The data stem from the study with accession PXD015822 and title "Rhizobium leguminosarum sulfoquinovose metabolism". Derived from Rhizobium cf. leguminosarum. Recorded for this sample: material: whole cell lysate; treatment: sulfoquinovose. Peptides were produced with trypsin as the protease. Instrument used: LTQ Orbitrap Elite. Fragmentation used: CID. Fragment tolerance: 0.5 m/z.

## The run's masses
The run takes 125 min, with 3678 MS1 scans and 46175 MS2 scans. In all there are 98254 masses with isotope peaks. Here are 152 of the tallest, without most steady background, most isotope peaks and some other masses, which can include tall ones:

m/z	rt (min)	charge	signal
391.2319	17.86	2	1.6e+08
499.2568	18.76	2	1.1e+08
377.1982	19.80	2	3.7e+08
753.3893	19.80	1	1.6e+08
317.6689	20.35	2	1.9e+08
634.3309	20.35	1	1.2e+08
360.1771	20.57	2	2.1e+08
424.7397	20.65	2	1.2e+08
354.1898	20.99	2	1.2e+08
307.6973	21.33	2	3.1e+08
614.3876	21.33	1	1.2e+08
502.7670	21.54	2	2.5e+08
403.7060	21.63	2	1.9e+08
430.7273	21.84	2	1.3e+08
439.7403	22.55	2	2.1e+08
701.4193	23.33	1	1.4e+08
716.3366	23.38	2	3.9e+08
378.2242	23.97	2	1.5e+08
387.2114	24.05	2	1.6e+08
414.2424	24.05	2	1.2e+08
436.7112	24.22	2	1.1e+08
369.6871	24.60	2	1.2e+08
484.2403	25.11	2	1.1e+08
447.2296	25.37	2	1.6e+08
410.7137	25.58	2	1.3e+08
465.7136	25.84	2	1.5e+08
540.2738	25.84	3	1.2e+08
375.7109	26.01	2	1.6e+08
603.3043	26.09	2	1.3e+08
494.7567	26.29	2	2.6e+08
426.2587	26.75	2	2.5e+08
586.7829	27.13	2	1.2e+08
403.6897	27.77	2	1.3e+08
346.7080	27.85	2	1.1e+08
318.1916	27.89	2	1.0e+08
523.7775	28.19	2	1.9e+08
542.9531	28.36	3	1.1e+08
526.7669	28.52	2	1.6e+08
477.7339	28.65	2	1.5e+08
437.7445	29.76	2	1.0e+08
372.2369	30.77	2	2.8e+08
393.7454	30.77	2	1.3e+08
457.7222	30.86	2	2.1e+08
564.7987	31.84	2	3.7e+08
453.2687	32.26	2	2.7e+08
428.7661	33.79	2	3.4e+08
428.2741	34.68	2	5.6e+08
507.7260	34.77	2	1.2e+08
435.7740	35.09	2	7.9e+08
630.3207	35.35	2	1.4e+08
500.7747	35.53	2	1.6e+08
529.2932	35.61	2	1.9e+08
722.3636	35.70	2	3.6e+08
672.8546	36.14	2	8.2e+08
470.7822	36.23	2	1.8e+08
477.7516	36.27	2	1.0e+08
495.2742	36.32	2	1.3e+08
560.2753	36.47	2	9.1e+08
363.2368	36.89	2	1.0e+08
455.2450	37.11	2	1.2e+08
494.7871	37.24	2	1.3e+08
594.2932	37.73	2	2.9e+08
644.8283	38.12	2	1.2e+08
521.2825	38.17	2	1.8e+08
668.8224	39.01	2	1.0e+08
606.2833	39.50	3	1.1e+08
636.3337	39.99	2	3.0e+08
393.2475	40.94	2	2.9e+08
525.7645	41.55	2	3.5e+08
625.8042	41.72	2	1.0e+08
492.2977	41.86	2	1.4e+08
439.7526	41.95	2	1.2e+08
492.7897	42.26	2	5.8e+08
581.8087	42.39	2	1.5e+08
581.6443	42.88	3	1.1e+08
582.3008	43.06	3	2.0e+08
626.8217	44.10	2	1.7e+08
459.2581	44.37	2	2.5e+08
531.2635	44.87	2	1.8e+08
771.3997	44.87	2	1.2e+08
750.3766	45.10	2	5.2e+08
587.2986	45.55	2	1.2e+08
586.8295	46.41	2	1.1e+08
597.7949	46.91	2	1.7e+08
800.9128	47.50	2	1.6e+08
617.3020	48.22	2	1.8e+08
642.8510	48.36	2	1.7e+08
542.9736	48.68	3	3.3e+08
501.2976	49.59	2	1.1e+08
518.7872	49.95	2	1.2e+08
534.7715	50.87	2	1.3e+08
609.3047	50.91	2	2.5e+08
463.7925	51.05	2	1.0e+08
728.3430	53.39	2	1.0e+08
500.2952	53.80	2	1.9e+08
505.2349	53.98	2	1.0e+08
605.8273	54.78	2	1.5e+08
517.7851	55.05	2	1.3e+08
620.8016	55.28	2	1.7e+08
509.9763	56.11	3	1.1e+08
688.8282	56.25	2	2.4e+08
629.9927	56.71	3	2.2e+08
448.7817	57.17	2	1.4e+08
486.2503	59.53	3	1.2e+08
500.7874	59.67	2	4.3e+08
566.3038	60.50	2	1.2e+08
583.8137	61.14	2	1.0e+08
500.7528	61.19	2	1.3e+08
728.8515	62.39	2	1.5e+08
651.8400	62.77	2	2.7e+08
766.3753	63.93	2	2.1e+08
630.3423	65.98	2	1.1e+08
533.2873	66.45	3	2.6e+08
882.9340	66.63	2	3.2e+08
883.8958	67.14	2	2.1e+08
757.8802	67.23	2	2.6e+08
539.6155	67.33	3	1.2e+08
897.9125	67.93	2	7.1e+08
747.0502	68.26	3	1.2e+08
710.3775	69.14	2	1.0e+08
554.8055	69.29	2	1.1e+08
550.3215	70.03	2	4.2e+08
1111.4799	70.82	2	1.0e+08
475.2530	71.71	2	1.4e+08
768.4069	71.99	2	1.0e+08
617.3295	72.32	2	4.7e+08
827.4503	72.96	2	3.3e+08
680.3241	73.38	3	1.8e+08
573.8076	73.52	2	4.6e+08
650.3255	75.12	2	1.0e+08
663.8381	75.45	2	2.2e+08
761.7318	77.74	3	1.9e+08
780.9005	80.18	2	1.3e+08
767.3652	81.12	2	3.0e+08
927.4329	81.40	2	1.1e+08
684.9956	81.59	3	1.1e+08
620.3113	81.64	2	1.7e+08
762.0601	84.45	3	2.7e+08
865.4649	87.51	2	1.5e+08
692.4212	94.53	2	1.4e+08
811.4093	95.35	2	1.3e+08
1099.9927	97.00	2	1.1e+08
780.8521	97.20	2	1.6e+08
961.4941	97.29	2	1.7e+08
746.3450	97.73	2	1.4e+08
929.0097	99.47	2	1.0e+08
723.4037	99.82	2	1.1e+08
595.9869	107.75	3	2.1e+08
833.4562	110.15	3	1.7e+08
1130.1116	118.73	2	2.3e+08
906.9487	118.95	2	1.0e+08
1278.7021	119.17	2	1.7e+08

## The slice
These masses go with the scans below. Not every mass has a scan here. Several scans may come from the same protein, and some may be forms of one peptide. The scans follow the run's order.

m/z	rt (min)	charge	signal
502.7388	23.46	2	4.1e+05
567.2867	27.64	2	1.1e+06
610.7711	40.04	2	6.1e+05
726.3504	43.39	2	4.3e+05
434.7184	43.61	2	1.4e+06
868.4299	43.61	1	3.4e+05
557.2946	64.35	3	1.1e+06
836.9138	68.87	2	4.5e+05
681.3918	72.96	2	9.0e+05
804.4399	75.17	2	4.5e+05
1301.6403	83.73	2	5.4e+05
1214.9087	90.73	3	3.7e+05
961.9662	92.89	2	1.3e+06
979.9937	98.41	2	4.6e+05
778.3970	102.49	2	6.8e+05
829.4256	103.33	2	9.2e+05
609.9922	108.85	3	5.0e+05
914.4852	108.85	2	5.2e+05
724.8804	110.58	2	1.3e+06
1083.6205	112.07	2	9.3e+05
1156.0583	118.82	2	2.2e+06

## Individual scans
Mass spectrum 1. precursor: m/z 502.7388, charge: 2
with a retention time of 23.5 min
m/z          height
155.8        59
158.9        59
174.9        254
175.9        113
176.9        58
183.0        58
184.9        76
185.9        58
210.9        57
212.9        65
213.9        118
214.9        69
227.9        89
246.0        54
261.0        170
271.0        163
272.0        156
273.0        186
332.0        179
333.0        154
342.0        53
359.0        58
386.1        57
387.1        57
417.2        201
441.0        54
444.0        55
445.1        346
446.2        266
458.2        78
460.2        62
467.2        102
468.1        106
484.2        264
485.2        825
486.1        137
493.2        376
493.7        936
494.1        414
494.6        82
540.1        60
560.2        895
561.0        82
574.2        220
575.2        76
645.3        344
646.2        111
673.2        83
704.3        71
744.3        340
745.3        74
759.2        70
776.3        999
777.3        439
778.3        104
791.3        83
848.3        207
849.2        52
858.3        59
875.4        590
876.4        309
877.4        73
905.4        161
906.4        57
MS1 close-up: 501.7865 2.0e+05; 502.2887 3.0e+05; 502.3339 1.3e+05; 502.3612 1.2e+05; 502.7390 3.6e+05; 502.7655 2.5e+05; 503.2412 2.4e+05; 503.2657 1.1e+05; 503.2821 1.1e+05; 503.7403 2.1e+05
Peak labels: 261.0 [b_2 or y_2], 332.0 [b_3], 359.0 [y_3-NH3], 417.2 [a_4], 445.1 [b_4], 493.7 [parent-H2O++], 560.2 [y_5], 561.0 [y_5 isotope], 673.2 [y_6], 744.3 [y_7], 745.3 [y_7 isotope], 858.3 [b_8]
Best match: MEAIPSDNK, probability 60%

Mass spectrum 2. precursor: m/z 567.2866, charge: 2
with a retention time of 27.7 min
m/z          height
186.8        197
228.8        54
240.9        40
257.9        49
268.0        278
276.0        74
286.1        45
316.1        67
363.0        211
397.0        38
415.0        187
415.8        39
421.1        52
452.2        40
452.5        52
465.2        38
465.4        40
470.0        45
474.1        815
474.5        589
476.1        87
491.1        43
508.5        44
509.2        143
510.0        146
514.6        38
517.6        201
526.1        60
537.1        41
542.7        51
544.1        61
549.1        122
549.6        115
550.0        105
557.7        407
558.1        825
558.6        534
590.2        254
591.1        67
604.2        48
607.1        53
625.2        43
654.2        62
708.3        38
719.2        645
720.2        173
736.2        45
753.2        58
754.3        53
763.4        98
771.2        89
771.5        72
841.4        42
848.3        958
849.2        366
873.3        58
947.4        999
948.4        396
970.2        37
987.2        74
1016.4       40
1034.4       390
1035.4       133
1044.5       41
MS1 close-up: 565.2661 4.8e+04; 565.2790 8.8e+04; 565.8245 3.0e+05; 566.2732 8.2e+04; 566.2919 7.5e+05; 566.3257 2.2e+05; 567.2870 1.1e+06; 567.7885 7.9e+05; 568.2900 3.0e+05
Peak labels: 186.8 [b_2], 268.0 [b_3-H2O], 276.0 [y_2], 286.1 [b_3], 363.0 [y_3], 397.0 [b_4-H2O], 415.0 [b_4], 415.8 [b_4 isotope], 474.1 [y_8++], 476.1 [y_4], 517.6 [y_9++], 526.1 [b_5-H2O], 544.1 [b_5], 558.1 [parent-H2O++], 590.2 [y_5], 591.1 [y_5 isotope], 719.2 [y_6], 720.2 [y_6 isotope], 753.2 [b_7-H2O], 771.2 [b_7], 848.3 [y_7], 849.2 [y_7 isotope], 947.4 [y_8], 948.4 [y_8 isotope], 987.2 [b_9], 1016.4 [y_9-H2O], 1034.4 [y_9], 1035.4 [y_9 isotope]
Best match: VSVEENLSEK, probability 99%

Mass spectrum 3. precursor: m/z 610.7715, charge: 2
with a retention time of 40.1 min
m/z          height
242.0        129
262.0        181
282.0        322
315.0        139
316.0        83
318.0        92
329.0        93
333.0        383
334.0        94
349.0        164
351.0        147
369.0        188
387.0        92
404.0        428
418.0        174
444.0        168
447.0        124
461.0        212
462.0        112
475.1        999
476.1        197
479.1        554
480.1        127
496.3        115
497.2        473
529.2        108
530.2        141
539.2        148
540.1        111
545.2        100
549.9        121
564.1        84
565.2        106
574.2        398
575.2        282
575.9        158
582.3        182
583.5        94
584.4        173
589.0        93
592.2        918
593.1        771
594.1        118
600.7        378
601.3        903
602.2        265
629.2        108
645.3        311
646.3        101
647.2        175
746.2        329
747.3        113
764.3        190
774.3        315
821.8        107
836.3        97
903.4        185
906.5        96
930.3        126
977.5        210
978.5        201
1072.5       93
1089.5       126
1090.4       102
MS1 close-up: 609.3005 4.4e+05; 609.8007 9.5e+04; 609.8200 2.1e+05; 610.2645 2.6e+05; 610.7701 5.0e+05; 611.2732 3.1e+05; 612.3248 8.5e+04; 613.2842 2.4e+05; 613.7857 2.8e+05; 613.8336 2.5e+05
Peak labels: 318.0 [b_3], 418.0 [y_3], 447.0 [b_4], 475.1 [y_4], 476.1 [y_4 isotope], 545.2 [y_10++], 574.2 [y_5], 601.3 [parent-H2O++], 629.2 [b_6-H2O], 645.3 [y_6], 646.3 [y_6 isotope], 647.2 [b_6], 746.2 [b_7], 747.3 [b_7 isotope], 774.3 [y_7], 903.4 [y_8], 1089.5 [y_10], 1090.4 [y_10 isotope]
Best match: MGEEEAVGGWR, probability 99%

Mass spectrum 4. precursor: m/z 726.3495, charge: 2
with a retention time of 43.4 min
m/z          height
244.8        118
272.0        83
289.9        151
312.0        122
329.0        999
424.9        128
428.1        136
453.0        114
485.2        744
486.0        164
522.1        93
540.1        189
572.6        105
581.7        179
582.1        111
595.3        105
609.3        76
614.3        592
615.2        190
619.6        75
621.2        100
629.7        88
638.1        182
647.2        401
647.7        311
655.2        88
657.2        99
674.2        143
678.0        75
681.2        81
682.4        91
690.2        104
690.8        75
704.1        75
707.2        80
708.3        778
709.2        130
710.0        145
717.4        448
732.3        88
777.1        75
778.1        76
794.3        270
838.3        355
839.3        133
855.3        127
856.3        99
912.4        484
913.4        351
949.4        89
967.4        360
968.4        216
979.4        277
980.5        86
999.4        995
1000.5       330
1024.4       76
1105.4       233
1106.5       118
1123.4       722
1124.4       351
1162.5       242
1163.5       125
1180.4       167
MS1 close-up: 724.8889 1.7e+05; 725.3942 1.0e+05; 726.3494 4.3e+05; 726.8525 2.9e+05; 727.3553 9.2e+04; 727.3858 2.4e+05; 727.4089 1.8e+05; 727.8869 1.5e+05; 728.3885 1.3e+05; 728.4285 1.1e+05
Peak labels: 272.0 [y_2 or b_3-H2O], 289.9 [b_3], 329.0 [y_3], 428.1 [y_4], 453.0 [b_4], 485.2 [y_5], 522.1 [b_5-H2O], 540.1 [b_5], 581.7 [y_11++], 614.3 [y_6], 615.2 [y_6 isotope], 647.2 [y_12++], 707.2 [b_7-H2O], 717.4 [parent-H2O++], 838.3 [b_8], 839.3 [b_8 isotope], 855.3 [y_8], 912.4 [y_9], 913.4 [y_9 isotope], 949.4 [b_9-H2O], 967.4 [b_9], 968.4 [b_9 isotope], 999.4 [y_10], 1000.5 [y_10 isotope], 1024.4 [b_10], 1105.4 [b_11-H2O], 1106.5 [b_11-H2O isotope], 1123.4 [b_11], 1124.4 [b_11 isotope], 1162.5 [y_11], 1163.5 [y_11 isotope], 1180.4 [b_12]
Best match: SAMYSGQIEGVGPR, probability 99%

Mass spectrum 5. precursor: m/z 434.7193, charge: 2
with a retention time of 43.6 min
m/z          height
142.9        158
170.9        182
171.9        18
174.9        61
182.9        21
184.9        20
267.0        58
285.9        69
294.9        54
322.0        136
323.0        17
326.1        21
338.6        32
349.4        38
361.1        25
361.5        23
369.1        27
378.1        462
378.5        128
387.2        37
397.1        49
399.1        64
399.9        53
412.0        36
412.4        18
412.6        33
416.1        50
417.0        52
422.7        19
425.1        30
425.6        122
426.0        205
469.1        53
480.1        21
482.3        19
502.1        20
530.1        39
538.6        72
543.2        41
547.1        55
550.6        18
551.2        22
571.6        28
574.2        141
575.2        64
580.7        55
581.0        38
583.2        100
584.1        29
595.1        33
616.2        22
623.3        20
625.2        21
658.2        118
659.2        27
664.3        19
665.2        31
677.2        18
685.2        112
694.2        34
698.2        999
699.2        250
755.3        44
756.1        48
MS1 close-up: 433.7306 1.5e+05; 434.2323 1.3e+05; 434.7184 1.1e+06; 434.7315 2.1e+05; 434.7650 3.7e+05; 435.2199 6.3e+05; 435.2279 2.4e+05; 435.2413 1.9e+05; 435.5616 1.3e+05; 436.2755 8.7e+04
Peak labels: 142.9 [a_2], 170.9 [b_2], 174.9 [y_1], 285.9 [b_3], 322.0 [y_2], 425.6 [parent-H2O++], 469.1 [y_3], 530.1 [b_5-NH3], 547.1 [b_5], 583.2 [y_4], 584.1 [y_4 isotope], 694.2 [b_6], 698.2 [y_5], 699.2 [y_5 isotope]
Best match: AVDNFFR, probability 99%

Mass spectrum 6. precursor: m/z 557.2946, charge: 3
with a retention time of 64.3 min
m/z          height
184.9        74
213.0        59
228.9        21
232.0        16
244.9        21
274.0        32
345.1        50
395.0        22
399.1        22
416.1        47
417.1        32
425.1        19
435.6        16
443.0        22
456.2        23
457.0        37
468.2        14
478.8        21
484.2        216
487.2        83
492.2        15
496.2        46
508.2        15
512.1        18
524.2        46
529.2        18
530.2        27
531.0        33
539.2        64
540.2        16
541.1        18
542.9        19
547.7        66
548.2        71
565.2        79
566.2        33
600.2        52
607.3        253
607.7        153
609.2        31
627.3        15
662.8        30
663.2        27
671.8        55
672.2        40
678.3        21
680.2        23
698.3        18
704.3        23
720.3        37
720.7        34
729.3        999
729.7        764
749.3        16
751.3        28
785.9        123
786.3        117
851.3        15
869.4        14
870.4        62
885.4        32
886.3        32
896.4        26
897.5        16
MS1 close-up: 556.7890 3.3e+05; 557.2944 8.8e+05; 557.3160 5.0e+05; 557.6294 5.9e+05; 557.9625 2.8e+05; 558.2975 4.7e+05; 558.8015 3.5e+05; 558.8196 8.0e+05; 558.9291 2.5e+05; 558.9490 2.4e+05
Peak labels: 213.0 [b_2], 345.1 [y_3], 457.0 [b_4], 607.7 [y_11++], 671.8 [y_12++], 729.3 [y_13++], 785.9 [y_14++], 870.4 [y_8]
Best match: VLDEPFVGHSMLVAR, probability 99%

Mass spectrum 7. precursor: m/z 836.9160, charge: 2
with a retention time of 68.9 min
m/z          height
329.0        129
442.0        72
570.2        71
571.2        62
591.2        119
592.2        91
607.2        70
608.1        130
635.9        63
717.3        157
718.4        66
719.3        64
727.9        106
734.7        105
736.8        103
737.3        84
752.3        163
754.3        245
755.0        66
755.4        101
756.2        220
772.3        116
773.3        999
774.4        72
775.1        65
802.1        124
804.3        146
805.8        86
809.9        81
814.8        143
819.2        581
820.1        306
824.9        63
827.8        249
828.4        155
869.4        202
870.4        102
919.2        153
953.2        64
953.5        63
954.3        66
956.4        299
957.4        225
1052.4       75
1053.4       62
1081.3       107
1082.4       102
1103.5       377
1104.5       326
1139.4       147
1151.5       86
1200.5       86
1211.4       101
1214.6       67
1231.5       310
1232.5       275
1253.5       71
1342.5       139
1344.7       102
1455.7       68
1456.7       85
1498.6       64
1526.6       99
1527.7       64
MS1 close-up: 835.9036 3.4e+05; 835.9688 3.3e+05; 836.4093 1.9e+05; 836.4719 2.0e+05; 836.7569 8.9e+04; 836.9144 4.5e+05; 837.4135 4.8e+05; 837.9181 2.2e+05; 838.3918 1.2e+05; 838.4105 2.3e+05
Peak labels: 329.0 [b_3], 442.0 [b_4], 570.2 [b_5], 607.2 [y_10-H2O++], 717.3 [b_6], 718.4 [b_6 isotope], 727.9 [y_12-H2O++], 736.8 [y_12++], 754.3 [y_6], 804.3 [b_7], 827.8 [parent-H2O++], 869.4 [y_7], 870.4 [y_7 isotope], 919.2 [b_8], 956.4 [y_8], 957.4 [y_8 isotope], 1103.5 [y_9], 1104.5 [y_9 isotope], 1214.6 [y_10-NH3], 1231.5 [y_10], 1232.5 [y_10 isotope], 1342.5 [b_11], 1344.7 [y_11], 1498.6 [a_13], 1526.6 [b_13], 1527.7 [b_13 isotope]
Best match: AEQIQFSDPYYLAK, probability 99%

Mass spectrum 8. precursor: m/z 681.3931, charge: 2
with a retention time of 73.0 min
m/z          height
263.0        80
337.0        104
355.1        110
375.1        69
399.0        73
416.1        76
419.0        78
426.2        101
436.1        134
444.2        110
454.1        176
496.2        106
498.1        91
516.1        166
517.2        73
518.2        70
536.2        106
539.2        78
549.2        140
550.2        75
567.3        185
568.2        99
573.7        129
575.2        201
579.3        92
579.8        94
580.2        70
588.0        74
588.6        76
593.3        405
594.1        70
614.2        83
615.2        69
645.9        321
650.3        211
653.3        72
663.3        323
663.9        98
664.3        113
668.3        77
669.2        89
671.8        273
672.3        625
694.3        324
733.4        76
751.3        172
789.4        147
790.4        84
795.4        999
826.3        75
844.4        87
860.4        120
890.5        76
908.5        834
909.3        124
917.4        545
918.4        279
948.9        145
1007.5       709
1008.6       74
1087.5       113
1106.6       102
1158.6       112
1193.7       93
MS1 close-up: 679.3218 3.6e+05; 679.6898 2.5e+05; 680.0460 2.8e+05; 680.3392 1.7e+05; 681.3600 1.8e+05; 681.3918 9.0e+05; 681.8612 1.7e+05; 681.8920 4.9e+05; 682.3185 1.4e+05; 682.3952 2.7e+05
Peak labels: 355.1 [b_4], 426.2 [a_5], 436.1 [b_5-H2O], 454.1 [b_5], 536.2 [y_4], 567.3 [b_6], 575.2 [y_5-H2O], 593.3 [y_5], 645.9 [y_12++], 650.3 [b_7-H2O], 668.3 [b_7], 672.3 [parent-H2O++], 694.3 [y_6], 751.3 [b_8-H2O], 795.4 [y_7], 826.3 [b_9], 890.5 [y_8-H2O], 908.5 [y_8], 909.3 [y_8 isotope], 1007.5 [y_9], 1008.6 [y_9 isotope], 1106.6 [y_10], 1193.7 [y_11]
Best match: APSVVLTTGTFLR, probability 99%

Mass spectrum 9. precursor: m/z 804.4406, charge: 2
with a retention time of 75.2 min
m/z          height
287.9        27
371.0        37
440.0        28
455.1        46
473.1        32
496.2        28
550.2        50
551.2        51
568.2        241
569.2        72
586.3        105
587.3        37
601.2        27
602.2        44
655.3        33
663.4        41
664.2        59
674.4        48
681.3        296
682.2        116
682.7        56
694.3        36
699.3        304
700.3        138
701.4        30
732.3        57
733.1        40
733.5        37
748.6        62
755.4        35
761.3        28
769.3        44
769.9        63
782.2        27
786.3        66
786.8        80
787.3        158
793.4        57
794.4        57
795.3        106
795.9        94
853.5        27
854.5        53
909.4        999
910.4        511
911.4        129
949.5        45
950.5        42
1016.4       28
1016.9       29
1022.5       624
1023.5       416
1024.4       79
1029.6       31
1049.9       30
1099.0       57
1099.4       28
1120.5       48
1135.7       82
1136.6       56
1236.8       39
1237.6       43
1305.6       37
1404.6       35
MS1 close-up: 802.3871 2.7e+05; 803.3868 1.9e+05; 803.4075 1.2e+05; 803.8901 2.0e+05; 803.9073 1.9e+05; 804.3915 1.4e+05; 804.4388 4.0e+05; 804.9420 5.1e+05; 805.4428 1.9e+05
Peak labels: no ion series assigned
Best match: not identified

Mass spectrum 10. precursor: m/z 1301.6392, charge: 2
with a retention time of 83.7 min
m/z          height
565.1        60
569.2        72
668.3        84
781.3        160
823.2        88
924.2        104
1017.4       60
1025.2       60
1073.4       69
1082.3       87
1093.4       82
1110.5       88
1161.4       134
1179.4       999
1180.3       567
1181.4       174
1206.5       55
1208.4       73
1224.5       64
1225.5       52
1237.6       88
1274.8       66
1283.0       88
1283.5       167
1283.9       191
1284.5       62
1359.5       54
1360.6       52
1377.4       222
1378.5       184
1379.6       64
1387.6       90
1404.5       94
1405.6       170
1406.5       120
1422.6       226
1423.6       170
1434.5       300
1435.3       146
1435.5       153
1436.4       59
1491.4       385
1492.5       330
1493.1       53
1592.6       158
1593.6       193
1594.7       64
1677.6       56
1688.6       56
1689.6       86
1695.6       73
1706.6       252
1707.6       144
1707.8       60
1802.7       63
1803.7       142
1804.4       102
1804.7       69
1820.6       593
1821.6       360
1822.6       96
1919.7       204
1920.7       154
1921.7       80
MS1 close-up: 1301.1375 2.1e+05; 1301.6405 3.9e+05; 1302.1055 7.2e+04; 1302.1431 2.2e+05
Peak labels: 565.1 [y_5], 569.2 [b_6], 781.3 [b_8], 823.2 [y_7], 924.2 [y_8], 1017.4 [y_20++], 1025.2 [y_9], 1073.4 [y_21++], 1082.3 [y_10], 1093.4 [b_11-NH3], 1110.5 [b_11], 1161.4 [y_11-H2O], 1179.4 [y_11], 1180.3 [y_11 isotope], 1206.5 [b_13-H2O], 1224.5 [b_13], 1225.5 [b_13 isotope], 1359.5 [y_13-H2O], 1360.6 [y_13-H2O isotope], 1377.4 [y_13], 1378.5 [y_13 isotope], 1404.5 [b_15-H2O], 1405.6 [b_15-NH3], 1406.5 [b_15-NH3 isotope], 1422.6 [b_15], 1423.6 [b_15 isotope], 1434.5 [y_14], 1491.4 [y_15], 1492.5 [y_15 isotope], 1592.6 [y_16], 1593.6 [y_16 isotope], 1688.6 [y_17-H2O], 1689.6 [y_17-NH3], 1706.6 [y_17], 1707.6 [y_17 isotope], 1802.7 [y_18-H2O], 1803.7 [y_18-NH3], 1820.6 [y_18], 1821.6 [y_18 isotope], 1919.7 [y_19], 1920.7 [y_19 isotope]
Best match: LGGLDILVNNTGGPTPGTTEEMTGEK with an M+1 precursor, probability 90%

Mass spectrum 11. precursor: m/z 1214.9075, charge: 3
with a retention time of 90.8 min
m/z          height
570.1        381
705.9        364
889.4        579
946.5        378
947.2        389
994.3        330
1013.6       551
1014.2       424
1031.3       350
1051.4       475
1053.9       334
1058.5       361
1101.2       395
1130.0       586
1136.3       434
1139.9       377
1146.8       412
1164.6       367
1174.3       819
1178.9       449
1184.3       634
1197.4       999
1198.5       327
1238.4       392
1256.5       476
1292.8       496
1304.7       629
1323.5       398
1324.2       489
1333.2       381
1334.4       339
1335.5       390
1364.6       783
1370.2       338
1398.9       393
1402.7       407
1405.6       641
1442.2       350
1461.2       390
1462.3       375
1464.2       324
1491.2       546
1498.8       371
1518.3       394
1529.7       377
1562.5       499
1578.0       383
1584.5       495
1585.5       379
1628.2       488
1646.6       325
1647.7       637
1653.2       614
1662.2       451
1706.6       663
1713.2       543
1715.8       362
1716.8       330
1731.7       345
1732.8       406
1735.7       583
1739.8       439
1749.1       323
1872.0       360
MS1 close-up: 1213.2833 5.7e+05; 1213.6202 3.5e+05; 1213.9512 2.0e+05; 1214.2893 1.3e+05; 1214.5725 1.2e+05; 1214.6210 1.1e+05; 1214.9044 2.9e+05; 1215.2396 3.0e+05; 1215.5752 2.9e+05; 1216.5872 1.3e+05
Peak labels: no ion series assigned
Best match: unknown

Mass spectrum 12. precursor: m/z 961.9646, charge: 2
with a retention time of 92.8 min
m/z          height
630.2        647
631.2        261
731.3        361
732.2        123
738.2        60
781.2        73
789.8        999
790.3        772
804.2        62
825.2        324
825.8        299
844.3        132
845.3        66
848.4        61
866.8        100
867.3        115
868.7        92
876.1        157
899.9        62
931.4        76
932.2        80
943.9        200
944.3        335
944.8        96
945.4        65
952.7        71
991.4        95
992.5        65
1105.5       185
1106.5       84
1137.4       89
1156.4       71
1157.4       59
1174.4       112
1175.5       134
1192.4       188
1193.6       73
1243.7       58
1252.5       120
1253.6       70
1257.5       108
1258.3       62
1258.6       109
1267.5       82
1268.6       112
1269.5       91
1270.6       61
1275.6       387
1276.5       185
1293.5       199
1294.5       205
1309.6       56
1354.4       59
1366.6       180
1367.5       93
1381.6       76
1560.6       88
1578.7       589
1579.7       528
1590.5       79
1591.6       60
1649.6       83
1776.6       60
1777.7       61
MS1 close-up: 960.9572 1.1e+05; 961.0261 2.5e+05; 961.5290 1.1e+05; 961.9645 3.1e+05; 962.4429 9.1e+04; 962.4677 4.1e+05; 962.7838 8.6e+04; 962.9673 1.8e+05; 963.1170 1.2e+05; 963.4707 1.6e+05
Peak labels: 630.2 [y_5], 631.2 [y_5 isotope], 731.3 [y_6], 732.2 [y_6 isotope], 789.8 [y_14++], 825.2 [y_15++], 844.3 [y_7], 845.3 [y_7 isotope], 876.1 [y_16++], 932.2 [b_10], 991.4 [y_8], 992.5 [y_8 isotope], 1105.5 [y_9], 1106.5 [y_9 isotope], 1174.4 [b_12-H2O], 1175.5 [b_12-NH3], 1192.4 [b_12], 1193.6 [b_12 isotope], 1252.5 [y_10], 1253.6 [y_10 isotope], 1275.6 [b_13-H2O], 1293.5 [b_13], 1309.6 [y_11], 1366.6 [y_12], 1367.5 [y_12 isotope], 1560.6 [y_14-H2O], 1578.7 [y_14], 1579.7 [y_14 isotope], 1649.6 [y_15]
Best match: ATTAPDGGFNFLTPEAWK, probability 99%

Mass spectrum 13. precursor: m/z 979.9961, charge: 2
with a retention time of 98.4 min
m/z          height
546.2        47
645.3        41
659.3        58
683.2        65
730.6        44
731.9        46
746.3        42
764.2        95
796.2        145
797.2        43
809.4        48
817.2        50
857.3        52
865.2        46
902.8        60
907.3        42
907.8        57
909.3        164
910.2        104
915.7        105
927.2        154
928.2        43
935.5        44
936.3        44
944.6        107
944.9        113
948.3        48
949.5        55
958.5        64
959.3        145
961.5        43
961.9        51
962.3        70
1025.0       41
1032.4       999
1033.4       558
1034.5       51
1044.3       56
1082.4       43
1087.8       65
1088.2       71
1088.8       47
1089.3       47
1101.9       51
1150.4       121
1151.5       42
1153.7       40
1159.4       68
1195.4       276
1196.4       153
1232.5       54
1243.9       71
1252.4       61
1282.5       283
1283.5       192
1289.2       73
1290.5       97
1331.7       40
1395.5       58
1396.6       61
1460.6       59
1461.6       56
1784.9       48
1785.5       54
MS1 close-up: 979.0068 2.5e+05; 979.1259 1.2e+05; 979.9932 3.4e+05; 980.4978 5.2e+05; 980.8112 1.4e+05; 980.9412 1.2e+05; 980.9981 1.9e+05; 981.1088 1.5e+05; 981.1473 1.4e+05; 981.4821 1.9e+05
Peak labels: 546.2 [b_5-H2O], 659.3 [b_6-H2O], 746.3 [b_7-H2O], 764.2 [b_7], 909.3 [b_8-H2O], 910.2 [b_8-H2O isotope], 927.2 [b_8], 928.2 [b_8 isotope], 1032.4 [y_9], 1033.4 [y_9 isotope], 1195.4 [y_10], 1196.4 [y_10 isotope], 1282.5 [y_11], 1395.5 [y_12], 1396.6 [y_12 isotope]
Best match: TAYDLLSYPNYDLAALR, probability 90%

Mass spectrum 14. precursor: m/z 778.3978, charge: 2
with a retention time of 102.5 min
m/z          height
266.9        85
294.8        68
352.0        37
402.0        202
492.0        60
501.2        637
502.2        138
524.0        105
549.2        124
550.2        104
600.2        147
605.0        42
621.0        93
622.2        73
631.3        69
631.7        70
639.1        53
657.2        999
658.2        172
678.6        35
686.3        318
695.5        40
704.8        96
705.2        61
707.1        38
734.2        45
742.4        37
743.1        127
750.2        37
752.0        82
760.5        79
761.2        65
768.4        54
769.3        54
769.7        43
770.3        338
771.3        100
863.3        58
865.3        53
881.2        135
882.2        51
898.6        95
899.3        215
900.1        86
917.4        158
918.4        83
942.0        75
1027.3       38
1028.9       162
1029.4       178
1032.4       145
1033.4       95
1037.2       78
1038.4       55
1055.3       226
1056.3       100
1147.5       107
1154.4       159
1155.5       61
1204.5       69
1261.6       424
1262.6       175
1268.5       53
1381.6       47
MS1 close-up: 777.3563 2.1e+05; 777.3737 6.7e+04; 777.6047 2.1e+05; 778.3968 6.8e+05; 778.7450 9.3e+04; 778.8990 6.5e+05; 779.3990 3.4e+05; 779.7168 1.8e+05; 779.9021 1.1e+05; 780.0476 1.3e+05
Peak labels: 266.9 [a_2], 352.0 [b_3], 402.0 [y_3], 501.2 [y_4], 502.2 [y_4 isotope], 524.0 [b_5], 600.2 [y_5], 621.0 [b_6-H2O], 631.3 [y_12++], 639.1 [b_6], 657.2 [y_6], 658.2 [y_6 isotope], 704.8 [y_13++], 770.3 [y_7], 771.3 [y_7 isotope], 881.2 [b_8-H2O], 882.2 [b_8-H2O isotope], 899.3 [b_8], 900.1 [b_8 isotope], 917.4 [y_8], 918.4 [y_8 isotope], 1027.3 [a_10], 1032.4 [y_9], 1033.4 [y_9 isotope], 1037.2 [b_10-H2O], 1055.3 [b_10], 1056.3 [b_10 isotope], 1147.5 [y_10], 1154.4 [b_11], 1155.5 [b_11 isotope], 1204.5 [y_11], 1261.6 [y_12], 1262.6 [y_12 isotope], 1268.5 [b_12], 1381.6 [b_13]
Best match: FFGGDDFLGVVNIR, probability 99%

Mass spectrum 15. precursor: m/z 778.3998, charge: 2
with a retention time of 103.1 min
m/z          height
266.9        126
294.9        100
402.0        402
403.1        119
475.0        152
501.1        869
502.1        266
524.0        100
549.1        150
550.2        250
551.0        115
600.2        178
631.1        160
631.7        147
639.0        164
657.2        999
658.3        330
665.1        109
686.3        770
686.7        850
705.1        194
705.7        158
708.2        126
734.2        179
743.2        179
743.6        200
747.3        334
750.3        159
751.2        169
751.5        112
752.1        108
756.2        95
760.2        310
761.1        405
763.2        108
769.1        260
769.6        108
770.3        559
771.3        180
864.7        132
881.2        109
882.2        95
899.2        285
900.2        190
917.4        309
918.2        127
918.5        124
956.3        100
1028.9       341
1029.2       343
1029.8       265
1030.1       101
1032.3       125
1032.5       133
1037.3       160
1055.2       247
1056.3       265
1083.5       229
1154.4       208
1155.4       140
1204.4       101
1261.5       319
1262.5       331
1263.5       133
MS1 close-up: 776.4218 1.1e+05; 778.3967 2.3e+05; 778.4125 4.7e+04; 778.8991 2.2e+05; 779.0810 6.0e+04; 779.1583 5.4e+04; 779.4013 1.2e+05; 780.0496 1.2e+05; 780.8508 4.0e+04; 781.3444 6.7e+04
The same precursor as scan 14. Recurring here: scan 14's y_5, y_6, y_7, y_8, y_9, y_11, y_12 and y_12++.
Peak labels: 266.9 [a_2], 294.9 [b_2], 402.0 [y_3], 403.1 [y_3 isotope], 501.1 [y_4], 502.1 [y_4 isotope], 524.0 [b_5], 600.2 [y_5], 631.1 [y_12++], 639.0 [b_6], 657.2 [y_6], 658.3 [y_6 isotope], 770.3 [y_7], 771.3 [y_7 isotope], 881.2 [b_8-H2O], 899.2 [b_8], 900.2 [b_8 isotope], 917.4 [y_8], 918.2 [y_8 isotope], 956.3 [b_9], 1032.5 [y_9], 1037.3 [b_10-H2O], 1055.2 [b_10], 1154.4 [b_11], 1155.4 [b_11 isotope], 1204.4 [y_11], 1261.5 [y_12]
Best match: FFGGDDFLGVVNIR, probability 99%

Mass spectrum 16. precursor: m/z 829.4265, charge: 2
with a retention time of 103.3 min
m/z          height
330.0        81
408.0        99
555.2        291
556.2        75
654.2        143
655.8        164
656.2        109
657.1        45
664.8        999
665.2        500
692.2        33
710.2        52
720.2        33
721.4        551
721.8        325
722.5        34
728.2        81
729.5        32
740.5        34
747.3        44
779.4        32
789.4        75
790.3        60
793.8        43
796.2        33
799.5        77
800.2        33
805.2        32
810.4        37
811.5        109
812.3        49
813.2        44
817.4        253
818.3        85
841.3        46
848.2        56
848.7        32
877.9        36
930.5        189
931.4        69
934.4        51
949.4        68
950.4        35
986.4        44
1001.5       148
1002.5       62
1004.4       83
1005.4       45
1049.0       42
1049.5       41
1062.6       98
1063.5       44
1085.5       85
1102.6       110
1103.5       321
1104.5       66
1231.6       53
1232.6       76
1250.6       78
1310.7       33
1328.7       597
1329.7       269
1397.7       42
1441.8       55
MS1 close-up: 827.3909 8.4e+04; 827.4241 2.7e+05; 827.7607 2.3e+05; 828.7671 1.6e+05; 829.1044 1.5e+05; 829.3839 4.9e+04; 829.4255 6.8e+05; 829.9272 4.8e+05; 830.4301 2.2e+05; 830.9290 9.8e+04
Peak labels: 330.0 [b_3], 408.0 [y_3], 555.2 [y_4], 556.2 [b_5], 654.2 [y_5], 655.8 [y_11-H2O++], 664.8 [y_11++], 710.2 [b_7-H2O], 721.4 [y_12++], 728.2 [b_7], 799.5 [y_6-H2O], 817.4 [y_6], 818.3 [y_6 isotope], 841.3 [b_8], 930.5 [y_7], 931.4 [y_7 isotope], 986.4 [b_9-H2O], 1001.5 [y_8], 1002.5 [y_8 isotope], 1004.4 [b_9], 1005.4 [b_9 isotope], 1085.5 [b_10-H2O or y_9-NH3], 1102.6 [y_9], 1103.5 [b_10], 1104.5 [b_10 isotope], 1231.6 [y_10], 1232.6 [b_11-H2O], 1250.6 [b_11], 1310.7 [y_11-H2O], 1328.7 [y_11], 1329.7 [y_11 isotope], 1397.7 [b_12], 1441.8 [y_12]
Best match: SELPETALYVFFNK, probability 99%

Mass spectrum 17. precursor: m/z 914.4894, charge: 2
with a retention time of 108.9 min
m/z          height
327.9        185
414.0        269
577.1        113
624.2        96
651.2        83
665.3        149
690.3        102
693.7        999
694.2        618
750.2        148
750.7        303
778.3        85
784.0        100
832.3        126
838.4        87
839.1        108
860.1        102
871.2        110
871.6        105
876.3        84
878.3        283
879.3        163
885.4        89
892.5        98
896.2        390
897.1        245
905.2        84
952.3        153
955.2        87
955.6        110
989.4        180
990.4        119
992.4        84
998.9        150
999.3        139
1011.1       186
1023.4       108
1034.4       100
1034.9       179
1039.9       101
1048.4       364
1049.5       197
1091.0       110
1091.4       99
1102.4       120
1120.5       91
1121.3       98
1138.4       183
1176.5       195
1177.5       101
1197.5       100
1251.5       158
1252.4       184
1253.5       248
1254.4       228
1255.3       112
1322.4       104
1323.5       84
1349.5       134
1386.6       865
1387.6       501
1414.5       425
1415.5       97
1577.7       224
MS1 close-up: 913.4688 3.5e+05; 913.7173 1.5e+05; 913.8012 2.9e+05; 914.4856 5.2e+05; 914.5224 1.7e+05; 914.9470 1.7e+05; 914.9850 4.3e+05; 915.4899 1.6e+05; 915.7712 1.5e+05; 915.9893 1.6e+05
Peak labels: 414.0 [y_4], 577.1 [y_5], 690.3 [y_6], 839.1 [b_7], 876.3 [y_8], 905.2 [parent-H2O++], 952.3 [b_8], 989.4 [y_9], 990.4 [y_9 isotope], 1023.4 [b_9], 1102.4 [y_10-H2O], 1120.5 [y_10], 1121.3 [b_10-NH3], 1138.4 [b_10], 1251.5 [b_11], 1349.5 [y_12], 1414.5 [b_12], 1415.5 [b_12 isotope], 1577.7 [y_14]
Best match: HLDLTQMLADLYPIGK, probability 99%

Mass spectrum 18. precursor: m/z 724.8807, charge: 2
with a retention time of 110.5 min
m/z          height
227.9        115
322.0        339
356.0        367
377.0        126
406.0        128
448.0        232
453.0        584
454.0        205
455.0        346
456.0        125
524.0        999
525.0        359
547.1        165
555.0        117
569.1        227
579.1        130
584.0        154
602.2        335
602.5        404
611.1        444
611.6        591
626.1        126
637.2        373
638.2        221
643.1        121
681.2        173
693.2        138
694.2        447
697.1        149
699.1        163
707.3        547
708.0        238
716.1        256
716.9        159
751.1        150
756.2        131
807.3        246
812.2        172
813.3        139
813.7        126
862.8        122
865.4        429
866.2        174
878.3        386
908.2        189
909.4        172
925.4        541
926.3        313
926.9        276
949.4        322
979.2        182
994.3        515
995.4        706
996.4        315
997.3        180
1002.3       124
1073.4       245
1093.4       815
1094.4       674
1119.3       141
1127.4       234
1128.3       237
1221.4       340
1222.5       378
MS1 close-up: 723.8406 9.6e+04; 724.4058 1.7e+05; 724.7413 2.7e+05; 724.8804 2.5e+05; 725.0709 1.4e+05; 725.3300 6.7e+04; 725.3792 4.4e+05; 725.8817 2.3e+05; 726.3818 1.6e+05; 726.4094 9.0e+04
Peak labels: 227.9 [b_2], 322.0 [y_2], 356.0 [b_3], 453.0 [y_3], 454.0 [y_3 isotope], 455.0 [b_4], 456.0 [b_4 isotope], 524.0 [y_4], 525.0 [y_4 isotope], 547.1 [y_9++], 584.0 [b_5], 611.6 [y_10++], 637.2 [y_5], 681.2 [b_6-H2O], 699.1 [b_6], 812.2 [b_7], 865.4 [y_7], 866.2 [y_7 isotope], 908.2 [b_8-NH3], 925.4 [b_8], 926.3 [b_8 isotope], 979.2 [b_9-NH3], 994.3 [y_8], 1093.4 [y_9], 1094.4 [y_9 isotope], 1127.4 [b_10], 1221.4 [y_10]
Best match: NLQVEDLIAMFR, probability 99%

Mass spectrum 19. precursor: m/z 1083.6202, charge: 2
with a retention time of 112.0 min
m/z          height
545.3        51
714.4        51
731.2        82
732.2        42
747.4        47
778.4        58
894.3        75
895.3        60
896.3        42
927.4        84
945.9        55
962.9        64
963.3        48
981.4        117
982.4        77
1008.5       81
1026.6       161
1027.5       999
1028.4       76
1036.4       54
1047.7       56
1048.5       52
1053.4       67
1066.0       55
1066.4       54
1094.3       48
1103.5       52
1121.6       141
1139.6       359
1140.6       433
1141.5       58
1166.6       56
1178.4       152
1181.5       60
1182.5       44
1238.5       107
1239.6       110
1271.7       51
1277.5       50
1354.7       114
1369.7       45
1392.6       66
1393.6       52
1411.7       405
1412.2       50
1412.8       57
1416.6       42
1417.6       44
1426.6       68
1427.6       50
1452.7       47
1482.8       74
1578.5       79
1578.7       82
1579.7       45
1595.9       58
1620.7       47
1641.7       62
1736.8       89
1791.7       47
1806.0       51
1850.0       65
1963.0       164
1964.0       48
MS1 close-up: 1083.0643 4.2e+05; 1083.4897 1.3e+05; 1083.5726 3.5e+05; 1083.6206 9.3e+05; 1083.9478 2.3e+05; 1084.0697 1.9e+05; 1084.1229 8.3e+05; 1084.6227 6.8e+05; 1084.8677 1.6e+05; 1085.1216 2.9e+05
Peak labels: 714.4 [y_7], 927.4 [b_10], 1008.5 [b_11-H2O], 1026.6 [b_11], 1027.5 [y_10], 1028.4 [y_10 isotope], 1121.6 [b_12-H2O], 1139.6 [b_12], 1140.6 [y_11], 1141.5 [y_11 isotope], 1239.6 [y_12], 1354.7 [y_13], 1411.7 [y_14], 1452.7 [b_15], 1482.8 [y_15], 1595.9 [y_16], 1620.7 [b_17-NH3], 1736.8 [b_18], 1850.0 [b_19], 1963.0 [b_20], 1964.0 [b_20 isotope]
Best match: STLLGVLAGDVLPSEGQVLIGK, probability 50%; else STLLGVLAGDVIPSEGQVLIGK, probability 50%

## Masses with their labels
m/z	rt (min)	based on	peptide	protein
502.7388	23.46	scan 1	MEAIPSDNK (uncertain)	3-deoxy-manno-octulosonate cytidylyltransferase (A0A179BQT7), if the peptide is right
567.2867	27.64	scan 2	VSVEENLSEK	a variant or close relative of 3-deoxy-manno-octulosonate cytidylyltransferase (A0A179BQT7)
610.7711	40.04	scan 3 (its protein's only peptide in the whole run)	MGEEEAVGGWR	Acetyltransferase (A0A1B1C6N1) (rests on one peptide)
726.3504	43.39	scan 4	SAMYSGQIEGVGPR	mnmG
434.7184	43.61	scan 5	AVDNFFR	3-deoxy-manno-octulosonate cytidylyltransferase (A0A179BQT7)
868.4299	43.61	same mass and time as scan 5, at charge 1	AVDNFFR	3-deoxy-manno-octulosonate cytidylyltransferase (A0A179BQT7)
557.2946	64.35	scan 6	VLDEPFVGHSMLVAR	3-deoxy-manno-octulosonate cytidylyltransferase (A0A179BQT7)
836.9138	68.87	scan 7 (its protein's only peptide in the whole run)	AEQIQFSDPYYLAK	ABC transporter (A0A154IPL4) (rests on one peptide)
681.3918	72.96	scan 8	APSVVLTTGTFLR	mnmG
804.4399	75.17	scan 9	unknown	-
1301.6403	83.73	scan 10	LGGLDILVNNTGGPTPGTTEEMTGEK with an M+1 precursor	SDR family oxidoreductase (A0A6P0B670)
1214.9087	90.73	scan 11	unknown	-
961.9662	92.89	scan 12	ATTAPDGGFNFLTPEAWK	3-deoxy-manno-octulosonate cytidylyltransferase (A0A179BQT7)
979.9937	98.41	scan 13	TAYDLLSYPNYDLAALR	mnmG
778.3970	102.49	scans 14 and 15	FFGGDDFLGVVNIR	3-deoxy-manno-octulosonate cytidylyltransferase (A0A179BQT7)
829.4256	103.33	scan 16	SELPETALYVFFNK	3-deoxy-manno-octulosonate cytidylyltransferase (A0A179BQT7)
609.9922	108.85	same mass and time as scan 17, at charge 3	HLDLTQMLADLYPIGK	3-deoxy-manno-octulosonate cytidylyltransferase (A0A179BQT7)
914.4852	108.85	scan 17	HLDLTQMLADLYPIGK	3-deoxy-manno-octulosonate cytidylyltransferase (A0A179BQT7)
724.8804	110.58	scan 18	NLQVEDLIAMFR	Putative ABC transport system ATP-binding protein (A0A7Z0IYT5)
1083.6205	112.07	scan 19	STLLGVLAGDVLPSEGQVLIGK (I or L uncertain)	Putative ABC transport system ATP-binding protein (A0A7Z0IYT5)
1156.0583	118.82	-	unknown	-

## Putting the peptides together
- Scans 2, 5, 6, 12, 14, 15, 16 and 17: 7 peptides of 3-deoxy-manno-octulosonate cytidylyltransferase (A4U53_02020, A0A179BQT7, Rhizobium leguminosarum) or of its close relatives. Scan 1 may belong here too.
- Scans 4, 8 and 13: 3 peptides of tRNA uridine 5-carboxymethylaminomethyl modification enzyme MnmG (mnmG, A0A7Y2R1Q5, Rhizobium laguerreae). These scans cover residues 147-159, 260-273 and 503-519 of its 625 residues.
- Scans 18 and 19: 2 peptides of Putative ABC transport system ATP-binding protein (GGI64_003461, A0A7Z0IYT5, Rhizobium leguminosarum). These scans cover residues 46-67 and 238-249 of its 264 residues.